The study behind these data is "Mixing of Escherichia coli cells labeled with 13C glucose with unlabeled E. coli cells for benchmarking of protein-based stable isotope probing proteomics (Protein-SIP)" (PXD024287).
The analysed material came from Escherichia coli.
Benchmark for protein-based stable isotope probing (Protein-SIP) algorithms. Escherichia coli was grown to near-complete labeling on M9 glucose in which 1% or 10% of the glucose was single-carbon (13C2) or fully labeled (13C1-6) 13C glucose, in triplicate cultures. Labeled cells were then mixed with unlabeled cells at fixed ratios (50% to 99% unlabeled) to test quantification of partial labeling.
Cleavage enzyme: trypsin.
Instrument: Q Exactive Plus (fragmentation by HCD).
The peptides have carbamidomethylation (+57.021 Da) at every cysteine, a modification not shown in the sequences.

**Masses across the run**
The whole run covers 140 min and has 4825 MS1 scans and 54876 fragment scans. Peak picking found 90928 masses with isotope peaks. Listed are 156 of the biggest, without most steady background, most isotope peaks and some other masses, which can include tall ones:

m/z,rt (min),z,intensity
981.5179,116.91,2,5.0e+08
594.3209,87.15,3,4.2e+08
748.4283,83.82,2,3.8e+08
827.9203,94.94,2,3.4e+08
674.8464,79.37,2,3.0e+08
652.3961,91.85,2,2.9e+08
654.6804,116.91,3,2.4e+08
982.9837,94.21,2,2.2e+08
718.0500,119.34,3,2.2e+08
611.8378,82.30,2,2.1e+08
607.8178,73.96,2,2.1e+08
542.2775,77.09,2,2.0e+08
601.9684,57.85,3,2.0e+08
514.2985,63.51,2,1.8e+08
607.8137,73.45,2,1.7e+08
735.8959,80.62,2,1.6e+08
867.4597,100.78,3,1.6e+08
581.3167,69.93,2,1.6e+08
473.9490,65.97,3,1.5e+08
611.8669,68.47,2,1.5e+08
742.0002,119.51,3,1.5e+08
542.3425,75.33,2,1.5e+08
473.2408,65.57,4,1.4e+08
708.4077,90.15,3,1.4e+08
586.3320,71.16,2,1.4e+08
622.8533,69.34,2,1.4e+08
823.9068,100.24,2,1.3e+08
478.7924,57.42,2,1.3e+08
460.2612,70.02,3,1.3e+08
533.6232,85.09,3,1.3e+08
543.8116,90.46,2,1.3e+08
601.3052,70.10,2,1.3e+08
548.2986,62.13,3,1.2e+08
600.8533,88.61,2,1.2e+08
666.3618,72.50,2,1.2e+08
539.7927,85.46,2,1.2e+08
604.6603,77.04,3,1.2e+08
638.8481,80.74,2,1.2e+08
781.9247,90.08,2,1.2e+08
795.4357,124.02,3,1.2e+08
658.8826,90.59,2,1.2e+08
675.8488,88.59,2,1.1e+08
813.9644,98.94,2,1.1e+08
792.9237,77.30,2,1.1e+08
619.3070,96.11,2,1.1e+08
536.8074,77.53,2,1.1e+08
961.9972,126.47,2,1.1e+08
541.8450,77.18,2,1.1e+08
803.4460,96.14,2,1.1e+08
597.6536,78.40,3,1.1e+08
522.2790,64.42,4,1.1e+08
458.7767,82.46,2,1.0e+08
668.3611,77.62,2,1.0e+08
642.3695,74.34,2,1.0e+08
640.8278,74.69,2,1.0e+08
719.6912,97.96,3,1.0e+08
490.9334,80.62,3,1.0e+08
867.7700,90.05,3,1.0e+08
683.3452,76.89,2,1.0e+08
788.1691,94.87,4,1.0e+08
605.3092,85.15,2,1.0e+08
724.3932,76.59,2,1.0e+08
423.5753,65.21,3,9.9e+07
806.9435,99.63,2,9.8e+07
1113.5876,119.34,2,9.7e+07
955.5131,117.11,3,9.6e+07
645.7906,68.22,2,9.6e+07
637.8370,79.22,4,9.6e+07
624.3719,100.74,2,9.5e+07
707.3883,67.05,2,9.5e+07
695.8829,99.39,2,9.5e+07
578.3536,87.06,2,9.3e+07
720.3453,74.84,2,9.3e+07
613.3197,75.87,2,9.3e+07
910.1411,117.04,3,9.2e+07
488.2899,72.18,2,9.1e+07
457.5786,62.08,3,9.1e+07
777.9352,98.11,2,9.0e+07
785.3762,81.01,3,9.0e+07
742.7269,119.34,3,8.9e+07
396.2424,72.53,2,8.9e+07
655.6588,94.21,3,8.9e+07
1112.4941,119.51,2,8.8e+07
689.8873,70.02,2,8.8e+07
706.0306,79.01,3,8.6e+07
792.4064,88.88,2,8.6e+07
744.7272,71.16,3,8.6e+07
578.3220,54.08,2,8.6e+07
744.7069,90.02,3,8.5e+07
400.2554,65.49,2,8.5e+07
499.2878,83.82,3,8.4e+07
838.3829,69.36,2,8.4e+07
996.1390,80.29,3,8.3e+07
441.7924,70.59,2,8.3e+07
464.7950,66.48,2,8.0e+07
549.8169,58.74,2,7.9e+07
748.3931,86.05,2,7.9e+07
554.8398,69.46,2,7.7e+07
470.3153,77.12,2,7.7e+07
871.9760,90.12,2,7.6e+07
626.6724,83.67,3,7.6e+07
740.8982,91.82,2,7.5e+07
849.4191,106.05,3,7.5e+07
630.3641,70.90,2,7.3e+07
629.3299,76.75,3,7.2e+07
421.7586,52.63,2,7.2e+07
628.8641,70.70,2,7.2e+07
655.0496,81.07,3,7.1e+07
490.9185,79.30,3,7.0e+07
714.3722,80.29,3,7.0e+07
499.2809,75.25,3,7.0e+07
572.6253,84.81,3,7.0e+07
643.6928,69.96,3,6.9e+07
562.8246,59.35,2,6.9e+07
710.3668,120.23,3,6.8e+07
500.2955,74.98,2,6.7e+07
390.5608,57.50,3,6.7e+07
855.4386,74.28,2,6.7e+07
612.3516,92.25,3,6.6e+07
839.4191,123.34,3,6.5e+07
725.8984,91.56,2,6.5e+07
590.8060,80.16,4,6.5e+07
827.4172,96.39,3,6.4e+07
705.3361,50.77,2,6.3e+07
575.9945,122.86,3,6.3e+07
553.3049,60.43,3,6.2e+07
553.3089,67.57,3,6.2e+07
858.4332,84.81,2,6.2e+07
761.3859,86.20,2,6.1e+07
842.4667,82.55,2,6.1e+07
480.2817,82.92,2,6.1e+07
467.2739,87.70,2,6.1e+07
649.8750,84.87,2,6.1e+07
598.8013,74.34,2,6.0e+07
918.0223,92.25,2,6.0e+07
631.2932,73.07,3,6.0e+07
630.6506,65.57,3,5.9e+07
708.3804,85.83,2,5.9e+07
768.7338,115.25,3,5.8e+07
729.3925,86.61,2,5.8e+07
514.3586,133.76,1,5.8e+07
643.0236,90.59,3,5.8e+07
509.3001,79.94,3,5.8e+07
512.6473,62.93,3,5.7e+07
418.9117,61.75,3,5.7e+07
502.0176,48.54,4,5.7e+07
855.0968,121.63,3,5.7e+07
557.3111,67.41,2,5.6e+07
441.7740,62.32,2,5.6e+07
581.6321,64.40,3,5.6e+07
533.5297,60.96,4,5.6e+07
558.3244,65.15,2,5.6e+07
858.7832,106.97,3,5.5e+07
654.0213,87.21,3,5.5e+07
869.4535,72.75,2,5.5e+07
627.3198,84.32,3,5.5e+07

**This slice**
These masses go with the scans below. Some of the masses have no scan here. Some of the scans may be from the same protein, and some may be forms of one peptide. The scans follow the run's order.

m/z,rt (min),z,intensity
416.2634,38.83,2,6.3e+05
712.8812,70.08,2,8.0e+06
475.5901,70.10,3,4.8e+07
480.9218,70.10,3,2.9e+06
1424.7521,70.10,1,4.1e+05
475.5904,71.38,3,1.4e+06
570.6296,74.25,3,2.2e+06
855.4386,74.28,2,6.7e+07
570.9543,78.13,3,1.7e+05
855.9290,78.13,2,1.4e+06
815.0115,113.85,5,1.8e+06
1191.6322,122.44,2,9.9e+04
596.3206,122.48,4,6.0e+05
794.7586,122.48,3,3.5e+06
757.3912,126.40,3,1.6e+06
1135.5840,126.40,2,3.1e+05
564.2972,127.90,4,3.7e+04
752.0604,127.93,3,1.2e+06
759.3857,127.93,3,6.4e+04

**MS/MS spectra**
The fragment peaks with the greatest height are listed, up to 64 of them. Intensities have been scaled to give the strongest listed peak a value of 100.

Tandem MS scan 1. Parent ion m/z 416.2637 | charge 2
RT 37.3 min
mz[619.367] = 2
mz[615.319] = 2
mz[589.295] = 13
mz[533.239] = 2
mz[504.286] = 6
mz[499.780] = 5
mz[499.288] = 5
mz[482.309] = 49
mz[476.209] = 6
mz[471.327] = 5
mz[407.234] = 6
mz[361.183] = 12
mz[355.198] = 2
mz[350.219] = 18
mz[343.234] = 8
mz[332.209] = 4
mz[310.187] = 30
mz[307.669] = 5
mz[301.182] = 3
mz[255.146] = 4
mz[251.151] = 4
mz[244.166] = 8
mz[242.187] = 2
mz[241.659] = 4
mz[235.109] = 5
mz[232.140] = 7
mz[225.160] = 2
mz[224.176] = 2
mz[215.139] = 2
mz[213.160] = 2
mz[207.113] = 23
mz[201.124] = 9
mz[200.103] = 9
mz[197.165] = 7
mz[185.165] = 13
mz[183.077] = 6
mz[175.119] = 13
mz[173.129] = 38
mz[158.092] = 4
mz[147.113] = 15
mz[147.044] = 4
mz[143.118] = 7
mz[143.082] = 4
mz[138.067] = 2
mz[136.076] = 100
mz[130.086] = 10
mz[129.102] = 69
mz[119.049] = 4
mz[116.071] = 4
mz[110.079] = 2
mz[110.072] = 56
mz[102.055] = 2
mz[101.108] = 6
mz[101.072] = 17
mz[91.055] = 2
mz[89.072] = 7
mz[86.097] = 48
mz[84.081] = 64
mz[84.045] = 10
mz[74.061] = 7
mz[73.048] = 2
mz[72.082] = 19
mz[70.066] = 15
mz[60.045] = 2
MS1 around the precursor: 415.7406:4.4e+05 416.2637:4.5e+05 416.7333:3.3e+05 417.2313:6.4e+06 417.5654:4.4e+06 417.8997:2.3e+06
Hits:
#1 VLHPLPR (65%)
Annotated peaks: imm P (70.066), imm V (72.082), imm L/I (86.097), imm H (110.072), y1-NH3 (158.092), y1 (175.119), a2 (185.165), b2 (213.160), y4^2 (241.659), y2-NH3 (255.146), y5^2 (310.187), b3-H2O (332.209), b3 (350.219), y4 (482.309), y5 (619.367)

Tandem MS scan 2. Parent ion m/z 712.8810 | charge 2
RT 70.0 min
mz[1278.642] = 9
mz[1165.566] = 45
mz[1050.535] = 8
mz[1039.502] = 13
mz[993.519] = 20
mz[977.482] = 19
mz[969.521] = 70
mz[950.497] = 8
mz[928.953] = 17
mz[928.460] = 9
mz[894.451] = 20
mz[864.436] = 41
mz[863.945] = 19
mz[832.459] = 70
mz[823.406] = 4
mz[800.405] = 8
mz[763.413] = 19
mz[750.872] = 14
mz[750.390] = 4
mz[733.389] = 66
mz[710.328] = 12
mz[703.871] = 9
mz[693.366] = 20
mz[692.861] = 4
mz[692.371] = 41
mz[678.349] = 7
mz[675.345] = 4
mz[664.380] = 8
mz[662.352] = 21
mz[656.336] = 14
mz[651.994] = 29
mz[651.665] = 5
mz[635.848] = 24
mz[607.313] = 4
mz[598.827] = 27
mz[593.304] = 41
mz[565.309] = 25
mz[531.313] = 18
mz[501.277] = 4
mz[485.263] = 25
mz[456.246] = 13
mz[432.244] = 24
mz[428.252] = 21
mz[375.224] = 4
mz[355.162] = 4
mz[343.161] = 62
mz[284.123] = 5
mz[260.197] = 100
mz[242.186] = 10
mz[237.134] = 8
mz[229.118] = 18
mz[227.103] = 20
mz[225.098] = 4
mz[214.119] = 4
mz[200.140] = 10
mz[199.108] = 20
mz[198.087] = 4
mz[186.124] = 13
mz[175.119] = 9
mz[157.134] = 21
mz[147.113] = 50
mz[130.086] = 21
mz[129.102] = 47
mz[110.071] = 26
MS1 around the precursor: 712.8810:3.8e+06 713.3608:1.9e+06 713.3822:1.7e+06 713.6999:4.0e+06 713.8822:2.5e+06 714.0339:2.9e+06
Hits:
#1 LDNLHVAMVGDLK (99%)
Annotated peaks: imm H (110.071), y1-H2O (129.102), y1-NH3 (130.086), y1 (147.113), b2 (229.118), int(HV) (237.134), y2-H2O (242.186), y2 (260.197), b3 (343.161), y3 (375.224), a4 (428.252), y4 (432.244), b4 (456.246), y9^2 (485.263), y5 (531.313), a5 (565.309), b5 (593.304), y11^2 (598.827), y12^2 (656.336), y6 (662.352), a6 (664.380), b6-NH3 (675.345), b6 (692.371), precursor-H2O^2 (703.871), y7 (733.389), b7 (763.413), y8 (832.459), b8 (894.451), y9 (969.521), b9 (993.519), b10 (1050.535), b11 (1165.566), b12 (1278.642)

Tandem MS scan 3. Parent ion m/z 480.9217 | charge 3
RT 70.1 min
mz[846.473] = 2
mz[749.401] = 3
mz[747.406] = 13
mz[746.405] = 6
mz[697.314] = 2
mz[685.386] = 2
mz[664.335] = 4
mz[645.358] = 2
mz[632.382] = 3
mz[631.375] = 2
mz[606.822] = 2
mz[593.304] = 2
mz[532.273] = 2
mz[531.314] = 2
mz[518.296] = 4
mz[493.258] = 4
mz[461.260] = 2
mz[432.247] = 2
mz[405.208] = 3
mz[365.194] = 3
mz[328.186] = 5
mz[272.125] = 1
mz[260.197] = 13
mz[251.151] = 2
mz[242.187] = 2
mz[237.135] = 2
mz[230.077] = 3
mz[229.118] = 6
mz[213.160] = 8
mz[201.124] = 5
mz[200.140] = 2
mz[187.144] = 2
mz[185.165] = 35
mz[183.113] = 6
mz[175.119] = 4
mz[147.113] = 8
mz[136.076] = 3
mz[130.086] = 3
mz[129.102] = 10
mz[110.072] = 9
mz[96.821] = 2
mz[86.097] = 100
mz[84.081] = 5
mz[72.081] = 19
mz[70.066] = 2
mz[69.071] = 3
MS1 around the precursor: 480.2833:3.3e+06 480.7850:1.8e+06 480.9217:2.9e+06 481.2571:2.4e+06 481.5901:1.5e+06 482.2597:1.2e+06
Against scan 2, this peptide measures about 16.00 Da heavier. Recurring here: that scan's b2, b5, y1, y2, y4 and y5. Moved by the same mass, divided by the ion's charge: that scan's y9^2 to 493.258, y11^2 to 606.822, y12^2 to 664.335.
Hits:
#1 LDNLHVAM(ox)VGDLK (99%)
Annotated peaks: imm V (72.081), imm K-NH3 (84.081), imm L/I (86.097), imm H (110.072), y1-H2O (129.102), y1-NH3 (130.086), y1 (147.113), a2 (201.124), b2 (229.118), int(DN) (230.077), int(HV) (237.135), y2-H2O (242.187), int(LH) (251.151), y2 (260.197), int(VGD) (272.125), int(NLH) (365.194), y4 (432.247), y9-CH4SO^2 (461.260), y9^2 (493.258), y5 (531.314), b5 (593.304), y11^2 (606.822), y12^2 (664.335), y7-CH4SO (685.386)
Likely co-fragmented peptide: IVDLLTER, charge 2, m/z 479.78; its peaks: y1 (175.119), b2 (213.160), b3 (328.186), y3 (405.208), y4 (518.296), y5 (631.375), y6 (746.405)

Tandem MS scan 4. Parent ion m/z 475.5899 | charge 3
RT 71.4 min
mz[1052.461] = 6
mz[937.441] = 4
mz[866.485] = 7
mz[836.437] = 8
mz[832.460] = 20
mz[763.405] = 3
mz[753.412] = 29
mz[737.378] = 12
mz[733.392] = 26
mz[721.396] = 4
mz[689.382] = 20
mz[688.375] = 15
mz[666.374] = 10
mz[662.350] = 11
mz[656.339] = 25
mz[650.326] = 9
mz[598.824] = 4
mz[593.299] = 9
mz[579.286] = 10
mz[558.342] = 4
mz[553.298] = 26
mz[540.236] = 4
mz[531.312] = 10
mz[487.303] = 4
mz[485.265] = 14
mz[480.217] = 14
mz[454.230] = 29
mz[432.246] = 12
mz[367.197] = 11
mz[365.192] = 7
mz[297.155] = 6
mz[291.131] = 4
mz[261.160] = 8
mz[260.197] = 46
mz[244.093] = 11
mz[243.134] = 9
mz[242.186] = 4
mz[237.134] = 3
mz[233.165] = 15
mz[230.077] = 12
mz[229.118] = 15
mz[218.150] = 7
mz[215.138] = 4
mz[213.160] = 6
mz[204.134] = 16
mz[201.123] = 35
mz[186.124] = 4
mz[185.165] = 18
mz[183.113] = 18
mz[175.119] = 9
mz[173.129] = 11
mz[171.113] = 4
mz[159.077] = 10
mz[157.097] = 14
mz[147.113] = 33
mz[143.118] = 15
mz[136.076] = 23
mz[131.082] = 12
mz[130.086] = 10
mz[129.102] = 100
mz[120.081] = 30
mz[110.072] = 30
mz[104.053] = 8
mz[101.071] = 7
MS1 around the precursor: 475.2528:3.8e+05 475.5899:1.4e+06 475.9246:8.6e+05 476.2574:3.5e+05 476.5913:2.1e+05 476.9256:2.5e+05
Same neutral mass as scan 2, in a different charge state. Recurring here: scan 2's y4, y5, y6, y7, y8, y9^2, y11^2 and y12^2.
Hits:
#1 LDNLHVAMVGDLK (99%)
Annotated peaks: imm M (104.053), imm H (110.072), y1-H2O (129.102), y1-NH3 (130.086), y1 (147.113), a2 (201.123), b2 (229.118), y2-H2O (242.186), y2 (260.197), b5^2 (297.155), int(NLH) (365.192), y7^2 (367.197), y4 (432.246), int(DNLH) (480.217), y9^2 (485.265), y5 (531.312), b5 (593.299), y11^2 (598.824), y12^2 (656.339), y6 (662.350), y7 (733.392), b7 (763.405), y8 (832.460)

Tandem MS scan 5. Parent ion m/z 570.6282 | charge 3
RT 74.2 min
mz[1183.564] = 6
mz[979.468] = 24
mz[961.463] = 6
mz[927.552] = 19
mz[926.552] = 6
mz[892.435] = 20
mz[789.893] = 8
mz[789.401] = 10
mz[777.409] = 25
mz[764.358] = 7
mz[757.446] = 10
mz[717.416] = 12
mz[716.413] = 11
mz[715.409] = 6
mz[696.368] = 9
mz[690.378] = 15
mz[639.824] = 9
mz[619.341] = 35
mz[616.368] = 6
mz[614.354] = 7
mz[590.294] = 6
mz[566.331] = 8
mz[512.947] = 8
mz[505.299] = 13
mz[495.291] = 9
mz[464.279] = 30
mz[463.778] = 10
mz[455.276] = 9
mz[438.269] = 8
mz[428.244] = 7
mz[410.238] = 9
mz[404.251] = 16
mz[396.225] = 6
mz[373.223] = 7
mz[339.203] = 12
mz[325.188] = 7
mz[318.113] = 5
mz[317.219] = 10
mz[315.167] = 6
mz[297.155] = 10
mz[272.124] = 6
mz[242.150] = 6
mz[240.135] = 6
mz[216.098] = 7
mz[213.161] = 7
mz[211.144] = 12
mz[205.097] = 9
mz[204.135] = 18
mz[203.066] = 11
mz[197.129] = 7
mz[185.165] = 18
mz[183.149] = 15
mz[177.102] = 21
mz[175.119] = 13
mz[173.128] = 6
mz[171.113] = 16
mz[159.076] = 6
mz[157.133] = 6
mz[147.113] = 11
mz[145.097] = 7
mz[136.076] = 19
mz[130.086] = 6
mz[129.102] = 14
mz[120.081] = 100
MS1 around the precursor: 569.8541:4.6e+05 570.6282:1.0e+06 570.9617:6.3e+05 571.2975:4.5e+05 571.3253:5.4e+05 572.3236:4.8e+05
Hits:
#1 LGASVVGFSDSANTSLGK (99%)
Annotated peaks: imm F (120.081), y1-H2O (129.102), y1-NH3 (130.086), y1 (147.113), int(AS) (159.076), b2 (171.113), int(GF-CO) (177.102), int(SD) (203.066), y2 (204.135), int(GF) (205.097), int(NT) (216.098), b3 (242.150), int(GASV) (315.167), y3 (317.219), y4 (404.251), b5-H2O (410.238), y5 (505.299), b7-H2O (566.331), y6 (619.341), y7 (690.378), y8 (777.409), y17-H2O^2 (789.893), y9 (892.435), y10-H2O (961.463), y10 (979.468), y12 (1183.564)

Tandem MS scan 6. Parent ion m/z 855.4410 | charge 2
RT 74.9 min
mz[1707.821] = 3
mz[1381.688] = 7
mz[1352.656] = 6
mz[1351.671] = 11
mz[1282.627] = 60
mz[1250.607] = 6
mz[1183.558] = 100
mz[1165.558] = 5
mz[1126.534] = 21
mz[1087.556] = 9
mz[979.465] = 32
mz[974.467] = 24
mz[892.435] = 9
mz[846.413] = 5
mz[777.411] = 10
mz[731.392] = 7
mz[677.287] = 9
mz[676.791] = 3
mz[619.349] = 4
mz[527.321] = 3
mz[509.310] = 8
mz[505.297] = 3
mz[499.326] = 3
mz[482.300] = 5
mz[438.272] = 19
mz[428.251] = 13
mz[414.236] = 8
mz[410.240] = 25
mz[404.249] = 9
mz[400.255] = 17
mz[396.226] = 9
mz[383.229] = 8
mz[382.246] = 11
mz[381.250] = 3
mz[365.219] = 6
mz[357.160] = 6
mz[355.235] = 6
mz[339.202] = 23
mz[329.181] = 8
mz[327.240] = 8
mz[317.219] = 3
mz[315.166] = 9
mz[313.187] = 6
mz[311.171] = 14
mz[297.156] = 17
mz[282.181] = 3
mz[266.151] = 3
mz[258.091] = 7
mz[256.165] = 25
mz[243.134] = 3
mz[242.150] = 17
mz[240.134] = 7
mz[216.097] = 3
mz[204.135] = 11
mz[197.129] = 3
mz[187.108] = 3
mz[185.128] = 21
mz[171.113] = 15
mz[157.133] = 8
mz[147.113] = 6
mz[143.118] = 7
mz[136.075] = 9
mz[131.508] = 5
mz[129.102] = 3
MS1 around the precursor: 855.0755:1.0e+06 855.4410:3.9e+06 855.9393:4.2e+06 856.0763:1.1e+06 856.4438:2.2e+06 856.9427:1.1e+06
Same neutral mass as scan 5, at another charge. Recurring here: scan 5's y3, y4, y5, y6, y8, y9, y10 and y12.
Hits:
#1 LGASVVGFSDSANTSLGK (99%)
Annotated peaks: y1-H2O (129.102), a2 (143.118), y1 (147.113), b2 (171.113), y2-NH3 (187.108), y2 (204.135), int(NT) (216.097), b3 (242.150), int(VVG) (256.165), b4-H2O (311.171), int(GASV) (315.166), y3 (317.219), b4 (329.181), a5 (400.255), y4 (404.249), b5-H2O (410.240), b5 (428.251), a6 (499.326), y5 (505.297), b6-H2O (509.310), b6 (527.321), y6 (619.349), y8 (777.411), y9 (892.435), y10 (979.465), y11 (1126.534), y12-H2O (1165.558), y12 (1183.558), y13 (1282.627), y14 (1381.688)

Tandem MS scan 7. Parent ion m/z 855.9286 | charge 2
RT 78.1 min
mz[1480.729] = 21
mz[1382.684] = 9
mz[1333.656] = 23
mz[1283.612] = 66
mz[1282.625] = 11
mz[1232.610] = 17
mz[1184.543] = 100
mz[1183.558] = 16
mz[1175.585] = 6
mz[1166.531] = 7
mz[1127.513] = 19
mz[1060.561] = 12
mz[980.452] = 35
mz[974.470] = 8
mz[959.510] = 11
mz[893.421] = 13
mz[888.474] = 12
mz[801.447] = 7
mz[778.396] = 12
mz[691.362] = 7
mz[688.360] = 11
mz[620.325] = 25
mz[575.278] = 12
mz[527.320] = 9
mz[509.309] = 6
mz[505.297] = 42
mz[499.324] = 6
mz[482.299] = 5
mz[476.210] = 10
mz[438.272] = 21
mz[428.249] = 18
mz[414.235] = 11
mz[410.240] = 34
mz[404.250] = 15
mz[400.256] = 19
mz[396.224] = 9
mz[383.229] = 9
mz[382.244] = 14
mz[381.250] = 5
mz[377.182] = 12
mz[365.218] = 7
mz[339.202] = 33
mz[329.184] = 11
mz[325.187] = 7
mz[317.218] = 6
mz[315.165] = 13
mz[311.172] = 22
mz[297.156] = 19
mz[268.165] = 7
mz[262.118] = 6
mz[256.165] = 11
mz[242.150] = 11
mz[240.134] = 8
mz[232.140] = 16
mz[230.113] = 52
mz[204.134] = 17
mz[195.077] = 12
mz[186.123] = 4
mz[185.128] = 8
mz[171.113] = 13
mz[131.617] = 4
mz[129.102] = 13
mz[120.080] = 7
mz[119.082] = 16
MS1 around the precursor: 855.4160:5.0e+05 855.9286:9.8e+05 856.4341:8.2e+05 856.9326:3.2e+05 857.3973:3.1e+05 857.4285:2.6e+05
Compared with scan 6, this peptide measures about 0.98 Da heavier. The peaks in common include that scan's b3, b4, b5, b6, y2, y3, y4 and y5. Moved by the same mass: scan 6's y6 to 620.325, y8 to 778.396, y9 to 893.421, y10 to 980.452, y11 to 1127.513.
Hits:
#1 LGASVVGFSDSAN(deam)TSLGK (99%)
Annotated peaks: imm F (120.080), y1-H2O (129.102), b2 (171.113), y2-H2O (186.123), y2 (204.134), b3 (242.150), int(VVG) (256.165), b4-H2O (311.172), int(GASV) (315.165), y3 (317.218), b4 (329.184), a5 (400.256), y4 (404.250), b5-H2O (410.240), b5 (428.249), a6 (499.324), y5 (505.297), b6-H2O (509.309), b6 (527.320), y6 (620.325), y7 (691.362), y8 (778.396), y9 (893.421), y10 (980.452), y11 (1127.513), y12-H2O (1166.531), y12 (1184.543), y13 (1283.612), y14 (1382.684)

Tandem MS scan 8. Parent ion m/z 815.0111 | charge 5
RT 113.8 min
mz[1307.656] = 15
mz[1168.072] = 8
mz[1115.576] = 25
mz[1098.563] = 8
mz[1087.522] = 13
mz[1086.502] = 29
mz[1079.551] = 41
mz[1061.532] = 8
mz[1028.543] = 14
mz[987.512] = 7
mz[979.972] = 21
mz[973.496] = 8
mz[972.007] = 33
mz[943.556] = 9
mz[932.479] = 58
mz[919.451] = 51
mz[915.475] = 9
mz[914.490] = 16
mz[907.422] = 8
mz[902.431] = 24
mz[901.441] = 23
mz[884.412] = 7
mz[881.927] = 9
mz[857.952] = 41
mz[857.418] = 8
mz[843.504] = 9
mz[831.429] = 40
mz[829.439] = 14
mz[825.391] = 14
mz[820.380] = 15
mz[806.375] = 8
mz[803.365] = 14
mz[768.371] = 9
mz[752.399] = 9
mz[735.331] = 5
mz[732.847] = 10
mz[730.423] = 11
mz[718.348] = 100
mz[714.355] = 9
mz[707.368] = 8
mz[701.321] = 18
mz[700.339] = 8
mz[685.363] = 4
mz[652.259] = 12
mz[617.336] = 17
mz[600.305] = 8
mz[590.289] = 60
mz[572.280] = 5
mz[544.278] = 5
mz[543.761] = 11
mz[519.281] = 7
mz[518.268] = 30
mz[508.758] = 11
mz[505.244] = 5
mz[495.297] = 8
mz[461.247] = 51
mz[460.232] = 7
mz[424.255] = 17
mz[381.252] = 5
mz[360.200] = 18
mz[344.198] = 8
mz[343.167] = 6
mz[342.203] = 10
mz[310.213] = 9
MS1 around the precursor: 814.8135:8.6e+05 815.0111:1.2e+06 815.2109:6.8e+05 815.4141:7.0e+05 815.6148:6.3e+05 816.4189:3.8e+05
Hits:
#1 LATEFSGNVPVLNAGDGSNQHPTQTLLDLFTIQETQGR with an M+2 precursor (80%)
#2 LATEFSGNVPVLNAGDGSN(deam)QHPTQTLLDLFTIQETQGR with an M+1 precursor (5%)
Deamidation and a 13C precursor both add about 1 Da.
Annotated peaks, taking the likeliest candidate: int(PVL) (310.213), int(LLD) (342.203), y3 (360.200), int(PVLN) (424.255), y4 (461.247), b5-H2O (544.278), y5-H2O (572.280), y5 (590.289), y6-H2O (700.339), y6-NH3 (701.321), y6 (718.348), b8-NH3 (803.365), b8 (820.380), y7 (831.429), b9-H2O (901.441), b9-NH3 (902.431), b9 (919.451), y8 (932.479), y17-H2O^2 (972.007), y9-H2O (1061.532), y9 (1079.551), b11 (1115.576), y11 (1307.656)

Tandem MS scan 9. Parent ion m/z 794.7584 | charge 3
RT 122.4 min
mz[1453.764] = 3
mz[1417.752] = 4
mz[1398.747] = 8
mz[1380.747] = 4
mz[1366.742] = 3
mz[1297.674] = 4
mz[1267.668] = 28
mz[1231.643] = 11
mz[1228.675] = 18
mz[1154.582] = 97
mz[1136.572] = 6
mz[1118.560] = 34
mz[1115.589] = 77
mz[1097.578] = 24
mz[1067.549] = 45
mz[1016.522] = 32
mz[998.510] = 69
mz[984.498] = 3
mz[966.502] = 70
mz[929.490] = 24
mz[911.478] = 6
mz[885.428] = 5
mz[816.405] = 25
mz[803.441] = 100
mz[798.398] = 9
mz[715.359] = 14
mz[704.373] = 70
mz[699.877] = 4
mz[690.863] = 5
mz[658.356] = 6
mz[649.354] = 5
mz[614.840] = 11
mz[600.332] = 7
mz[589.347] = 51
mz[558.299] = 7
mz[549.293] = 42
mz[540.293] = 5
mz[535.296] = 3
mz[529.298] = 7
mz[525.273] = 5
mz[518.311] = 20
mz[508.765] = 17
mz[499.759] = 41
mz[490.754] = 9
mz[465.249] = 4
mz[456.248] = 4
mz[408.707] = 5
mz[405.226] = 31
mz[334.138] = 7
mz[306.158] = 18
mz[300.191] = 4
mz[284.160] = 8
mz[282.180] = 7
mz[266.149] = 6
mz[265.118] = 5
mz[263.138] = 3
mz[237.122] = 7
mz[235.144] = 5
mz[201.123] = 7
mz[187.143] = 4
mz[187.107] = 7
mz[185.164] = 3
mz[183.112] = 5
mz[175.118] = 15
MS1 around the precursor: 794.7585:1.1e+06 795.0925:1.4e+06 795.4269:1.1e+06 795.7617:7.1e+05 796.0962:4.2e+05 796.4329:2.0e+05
Hits:
#1 KGETLADTISVISTYVDAIVMR (99%)
Annotated peaks: y1 (175.118), int(IS-H2O) (183.112), int(SV) (187.107), int(IS) (201.123), int(YV-CO) (235.144), int(TY-CO) (237.122), int(YV) (263.138), int(TY) (265.118), int(ISV-H2O) (282.180), int(ISV) (300.191), y2 (306.158), y3 (405.226), b8^2 (408.707), b9-H2O^2 (456.248), b9^2 (465.249), b10-H2O^2 (499.759), b10^2 (508.765), y4 (518.311), y9-H2O^2 (525.273), b5 (529.298), b11-H2O^2 (549.293), b11^2 (558.299), y5 (589.347), b6 (600.332), b12^2 (614.840), b13-H2O^2 (649.354), b13^2 (658.356), b14-H2O^2 (699.877), y6 (704.373), b7 (715.359), b8-H2O (798.398), y7 (803.441), b8 (816.405), b9-H2O (911.478), b9 (929.490), y8 (966.502), b10-H2O (998.510), b10 (1016.522), y9 (1067.549), b11-H2O (1097.578), b11 (1115.589), y10-H2O (1136.572), y10 (1154.582), b12 (1228.675), y11 (1267.668), y12 (1366.742), b14-H2O (1398.747), y13 (1453.764)

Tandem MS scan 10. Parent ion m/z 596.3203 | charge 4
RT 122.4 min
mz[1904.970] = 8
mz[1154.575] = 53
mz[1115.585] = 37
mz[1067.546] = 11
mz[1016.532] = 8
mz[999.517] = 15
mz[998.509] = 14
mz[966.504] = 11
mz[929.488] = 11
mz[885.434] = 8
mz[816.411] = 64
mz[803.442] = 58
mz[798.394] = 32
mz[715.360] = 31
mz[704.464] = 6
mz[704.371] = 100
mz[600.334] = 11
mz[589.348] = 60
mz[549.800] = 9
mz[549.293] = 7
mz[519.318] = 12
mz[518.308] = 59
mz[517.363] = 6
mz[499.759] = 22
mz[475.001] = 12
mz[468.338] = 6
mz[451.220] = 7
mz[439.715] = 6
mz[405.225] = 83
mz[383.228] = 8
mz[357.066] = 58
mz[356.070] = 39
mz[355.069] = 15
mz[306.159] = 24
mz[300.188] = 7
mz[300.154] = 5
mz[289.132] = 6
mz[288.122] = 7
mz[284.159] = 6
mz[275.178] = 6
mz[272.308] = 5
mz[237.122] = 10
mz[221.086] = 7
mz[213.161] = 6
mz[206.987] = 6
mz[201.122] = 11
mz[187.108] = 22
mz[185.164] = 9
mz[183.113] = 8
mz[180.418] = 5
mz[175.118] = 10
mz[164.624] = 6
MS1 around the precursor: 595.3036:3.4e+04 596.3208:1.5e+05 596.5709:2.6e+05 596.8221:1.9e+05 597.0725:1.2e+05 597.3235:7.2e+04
The same neutral mass as scan 9, in a different charge state and at about the same time. Shared peaks include scan 9's y3, y4, y5, y6, y7, y8, y9 and y10.
Hits:
#1 KGETLADTISVISTYVDAIVMR (99%)
Annotated peaks: y1 (175.118), int(IS-H2O) (183.113), int(VI-CO) (185.164), int(SV) (187.108), int(IS) (201.122), int(VI) (213.161), y2-NH3 (289.132), int(LAD) (300.154), int(ISV) (300.188), y2 (306.159), y3 (405.225), int(STYV) (451.220), b10-H2O^2 (499.759), y4 (518.308), b11-H2O^2 (549.293), b11-H2O^2+i (549.800), y5 (589.348), b6 (600.334), y6 (704.371), b7 (715.360), b8-H2O (798.394), y7 (803.442), b8 (816.411), b9 (929.488), y8 (966.504), b10-H2O (998.509), b10-H2O+i (999.517), b10 (1016.532), y9 (1067.546), b11 (1115.585), y10 (1154.575)

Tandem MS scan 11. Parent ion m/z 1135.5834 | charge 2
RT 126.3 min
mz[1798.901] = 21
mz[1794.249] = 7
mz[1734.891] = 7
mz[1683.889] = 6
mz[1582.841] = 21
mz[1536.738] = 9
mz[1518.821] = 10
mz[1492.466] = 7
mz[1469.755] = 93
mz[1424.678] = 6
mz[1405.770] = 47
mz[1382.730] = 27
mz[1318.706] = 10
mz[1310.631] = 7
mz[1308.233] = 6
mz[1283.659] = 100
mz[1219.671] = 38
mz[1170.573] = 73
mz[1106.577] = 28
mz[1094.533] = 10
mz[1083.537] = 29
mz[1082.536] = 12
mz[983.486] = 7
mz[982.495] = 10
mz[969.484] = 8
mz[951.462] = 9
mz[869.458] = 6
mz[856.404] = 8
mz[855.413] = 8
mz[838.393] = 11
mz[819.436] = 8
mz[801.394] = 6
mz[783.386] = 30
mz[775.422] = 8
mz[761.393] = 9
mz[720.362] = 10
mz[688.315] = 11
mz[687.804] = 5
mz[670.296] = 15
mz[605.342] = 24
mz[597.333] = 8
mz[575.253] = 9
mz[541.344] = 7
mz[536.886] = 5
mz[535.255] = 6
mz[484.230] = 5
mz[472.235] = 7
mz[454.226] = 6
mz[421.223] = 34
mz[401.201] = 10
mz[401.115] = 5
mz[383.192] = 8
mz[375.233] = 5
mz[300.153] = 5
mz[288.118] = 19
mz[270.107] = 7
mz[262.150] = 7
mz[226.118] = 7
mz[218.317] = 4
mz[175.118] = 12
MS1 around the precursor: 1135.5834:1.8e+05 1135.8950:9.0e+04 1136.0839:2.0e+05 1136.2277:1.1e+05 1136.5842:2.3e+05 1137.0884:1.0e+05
Hits:
#1 GETLADTISVISTYVDAIVM(ox)R (99%)
Annotated peaks: y1 (175.118), b3-H2O (270.107), b3 (288.118), int(LAD) (300.153), b4-H2O (383.192), b4 (401.201), y3 (421.223), b5-H2O (454.226), b5 (472.235), y5-CH4SO (541.344), y5 (605.342), b7-H2O (670.296), b7 (688.315), y6 (720.362), b8-H2O (783.386), b8 (801.394), y7 (819.436), b10-H2O (969.484), y8 (982.495), y9 (1083.537), y10-CH4SO (1106.577), y10 (1170.573), y11 (1283.659), y12 (1382.730), y13 (1469.755), y14 (1582.841), y15 (1683.889), y16 (1798.901)

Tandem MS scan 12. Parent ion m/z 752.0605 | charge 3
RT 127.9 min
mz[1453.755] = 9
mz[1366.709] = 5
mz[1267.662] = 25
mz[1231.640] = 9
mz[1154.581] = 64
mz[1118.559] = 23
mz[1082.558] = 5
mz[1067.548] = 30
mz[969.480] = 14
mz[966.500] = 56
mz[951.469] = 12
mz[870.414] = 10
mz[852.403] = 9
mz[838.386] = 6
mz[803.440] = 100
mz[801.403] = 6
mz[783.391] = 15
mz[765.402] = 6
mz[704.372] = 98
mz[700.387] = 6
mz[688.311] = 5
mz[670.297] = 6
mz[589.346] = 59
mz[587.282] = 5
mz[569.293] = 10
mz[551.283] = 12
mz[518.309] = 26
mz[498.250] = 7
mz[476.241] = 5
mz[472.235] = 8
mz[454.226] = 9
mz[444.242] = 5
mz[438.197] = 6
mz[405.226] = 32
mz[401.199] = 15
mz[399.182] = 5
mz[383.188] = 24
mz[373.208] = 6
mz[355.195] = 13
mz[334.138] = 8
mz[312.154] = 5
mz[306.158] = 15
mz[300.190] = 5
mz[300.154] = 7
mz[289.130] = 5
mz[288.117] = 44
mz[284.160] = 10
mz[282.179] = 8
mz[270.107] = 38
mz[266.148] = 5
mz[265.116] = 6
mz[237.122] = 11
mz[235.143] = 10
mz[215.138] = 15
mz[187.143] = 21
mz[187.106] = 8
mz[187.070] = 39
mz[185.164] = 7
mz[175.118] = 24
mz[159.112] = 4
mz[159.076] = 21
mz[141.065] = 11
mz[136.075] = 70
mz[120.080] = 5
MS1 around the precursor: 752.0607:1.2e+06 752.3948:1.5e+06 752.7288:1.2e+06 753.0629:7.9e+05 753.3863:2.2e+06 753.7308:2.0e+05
Against scan 11, this peptide measures about 15.99 Da lighter. The peaks in common include that scan's b3, b4, b5, b7 and y1. Shifted by that mass: that scan's y3 to 405.226, y5 to 589.346, y6 to 704.372, y7 to 803.440, y8 to 966.500.
Hits:
#1 GETLADTISVISTYVDAIVMR (99%)
Annotated peaks: imm Y (136.075), a2 (159.076), int(SV-CO) (159.112), y1 (175.118), b2 (187.070), int(SV) (187.106), int(TL-CO) (187.143), int(TL) (215.138), int(TY-CO) (237.122), int(TY) (265.116), b3-H2O (270.107), int(ISV-H2O) (282.179), b3 (288.117), y2-NH3 (289.130), int(LAD) (300.154), int(ISV) (300.190), y2 (306.158), a4 (373.208), b4-H2O (383.188), b4 (401.199), y3 (405.226), a5 (444.242), b5-H2O (454.226), b5 (472.235), y4 (518.309), y5 (589.346), b7-H2O (670.297), b7 (688.311), y6 (704.372), b8-H2O (783.391), y7 (803.440), b9-H2O (870.414), y8 (966.500), b10-H2O (969.480), y9 (1067.548), b11-H2O (1082.558), y10 (1154.581), y11 (1267.662), y13 (1453.755)

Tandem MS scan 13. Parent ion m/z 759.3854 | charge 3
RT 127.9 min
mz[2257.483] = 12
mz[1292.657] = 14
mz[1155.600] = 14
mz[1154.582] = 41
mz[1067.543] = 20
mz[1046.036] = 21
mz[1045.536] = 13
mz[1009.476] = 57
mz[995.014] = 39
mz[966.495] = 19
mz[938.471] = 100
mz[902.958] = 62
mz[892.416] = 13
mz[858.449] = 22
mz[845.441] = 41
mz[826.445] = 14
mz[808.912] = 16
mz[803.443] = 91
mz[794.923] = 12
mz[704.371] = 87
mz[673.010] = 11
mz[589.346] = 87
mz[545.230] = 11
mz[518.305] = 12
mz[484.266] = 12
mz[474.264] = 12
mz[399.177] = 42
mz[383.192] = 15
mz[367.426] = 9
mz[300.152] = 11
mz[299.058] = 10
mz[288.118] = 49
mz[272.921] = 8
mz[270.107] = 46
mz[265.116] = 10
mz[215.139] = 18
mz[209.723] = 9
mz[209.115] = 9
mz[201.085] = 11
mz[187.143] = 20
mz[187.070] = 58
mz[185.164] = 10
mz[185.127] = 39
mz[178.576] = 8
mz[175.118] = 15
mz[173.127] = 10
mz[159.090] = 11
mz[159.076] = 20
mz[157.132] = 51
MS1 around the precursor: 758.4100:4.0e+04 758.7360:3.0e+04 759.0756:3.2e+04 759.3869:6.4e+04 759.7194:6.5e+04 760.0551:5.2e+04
Hits: unidentified

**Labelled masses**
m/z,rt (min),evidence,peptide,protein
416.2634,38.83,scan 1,VLHPLPR (uncertain),"pyrB, if the peptide is right"
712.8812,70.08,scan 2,LDNLHVAMVGDLK,pyrB
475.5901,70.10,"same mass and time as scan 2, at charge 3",LDNLHVAMVGDLK,pyrB
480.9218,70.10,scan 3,LDNLHVAM(ox)VGDLK,pyrB
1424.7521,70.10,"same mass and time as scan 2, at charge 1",LDNLHVAMVGDLK,pyrB
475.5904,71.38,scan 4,LDNLHVAMVGDLK,pyrB
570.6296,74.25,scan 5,LGASVVGFSDSANTSLGK,pyrB
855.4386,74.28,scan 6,LGASVVGFSDSANTSLGK,pyrB
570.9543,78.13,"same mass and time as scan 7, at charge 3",LGASVVGFSDSAN(deam)TSLGK,pyrB
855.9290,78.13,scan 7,LGASVVGFSDSAN(deam)TSLGK,pyrB
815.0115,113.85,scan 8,LATEFSGNVPVLNAGDGSNQHPTQTLLDLFTIQETQGR with an M+2 precursor (uncertain),pyrB
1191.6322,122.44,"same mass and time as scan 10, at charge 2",KGETLADTISVISTYVDAIVMR,pyrB
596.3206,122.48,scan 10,KGETLADTISVISTYVDAIVMR,pyrB
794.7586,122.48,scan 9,KGETLADTISVISTYVDAIVMR,pyrB
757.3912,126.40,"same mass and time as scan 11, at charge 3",GETLADTISVISTYVDAIVM(ox)R,pyrB
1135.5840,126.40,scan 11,GETLADTISVISTYVDAIVM(ox)R,pyrB
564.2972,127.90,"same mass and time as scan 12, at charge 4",GETLADTISVISTYVDAIVMR,pyrB
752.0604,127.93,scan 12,GETLADTISVISTYVDAIVMR,pyrB
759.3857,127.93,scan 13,unknown,-

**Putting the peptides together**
- Scans 2, 3, 4, 5, 6, 7, 8, 9, 10, 11 and 12: 5 peptides of Aspartate carbamoyltransferase catalytic subunit (pyrB, P0A788). These scans cover residues 67-106 and 115-165 of its 311 residues. Scan 1 may belong here too.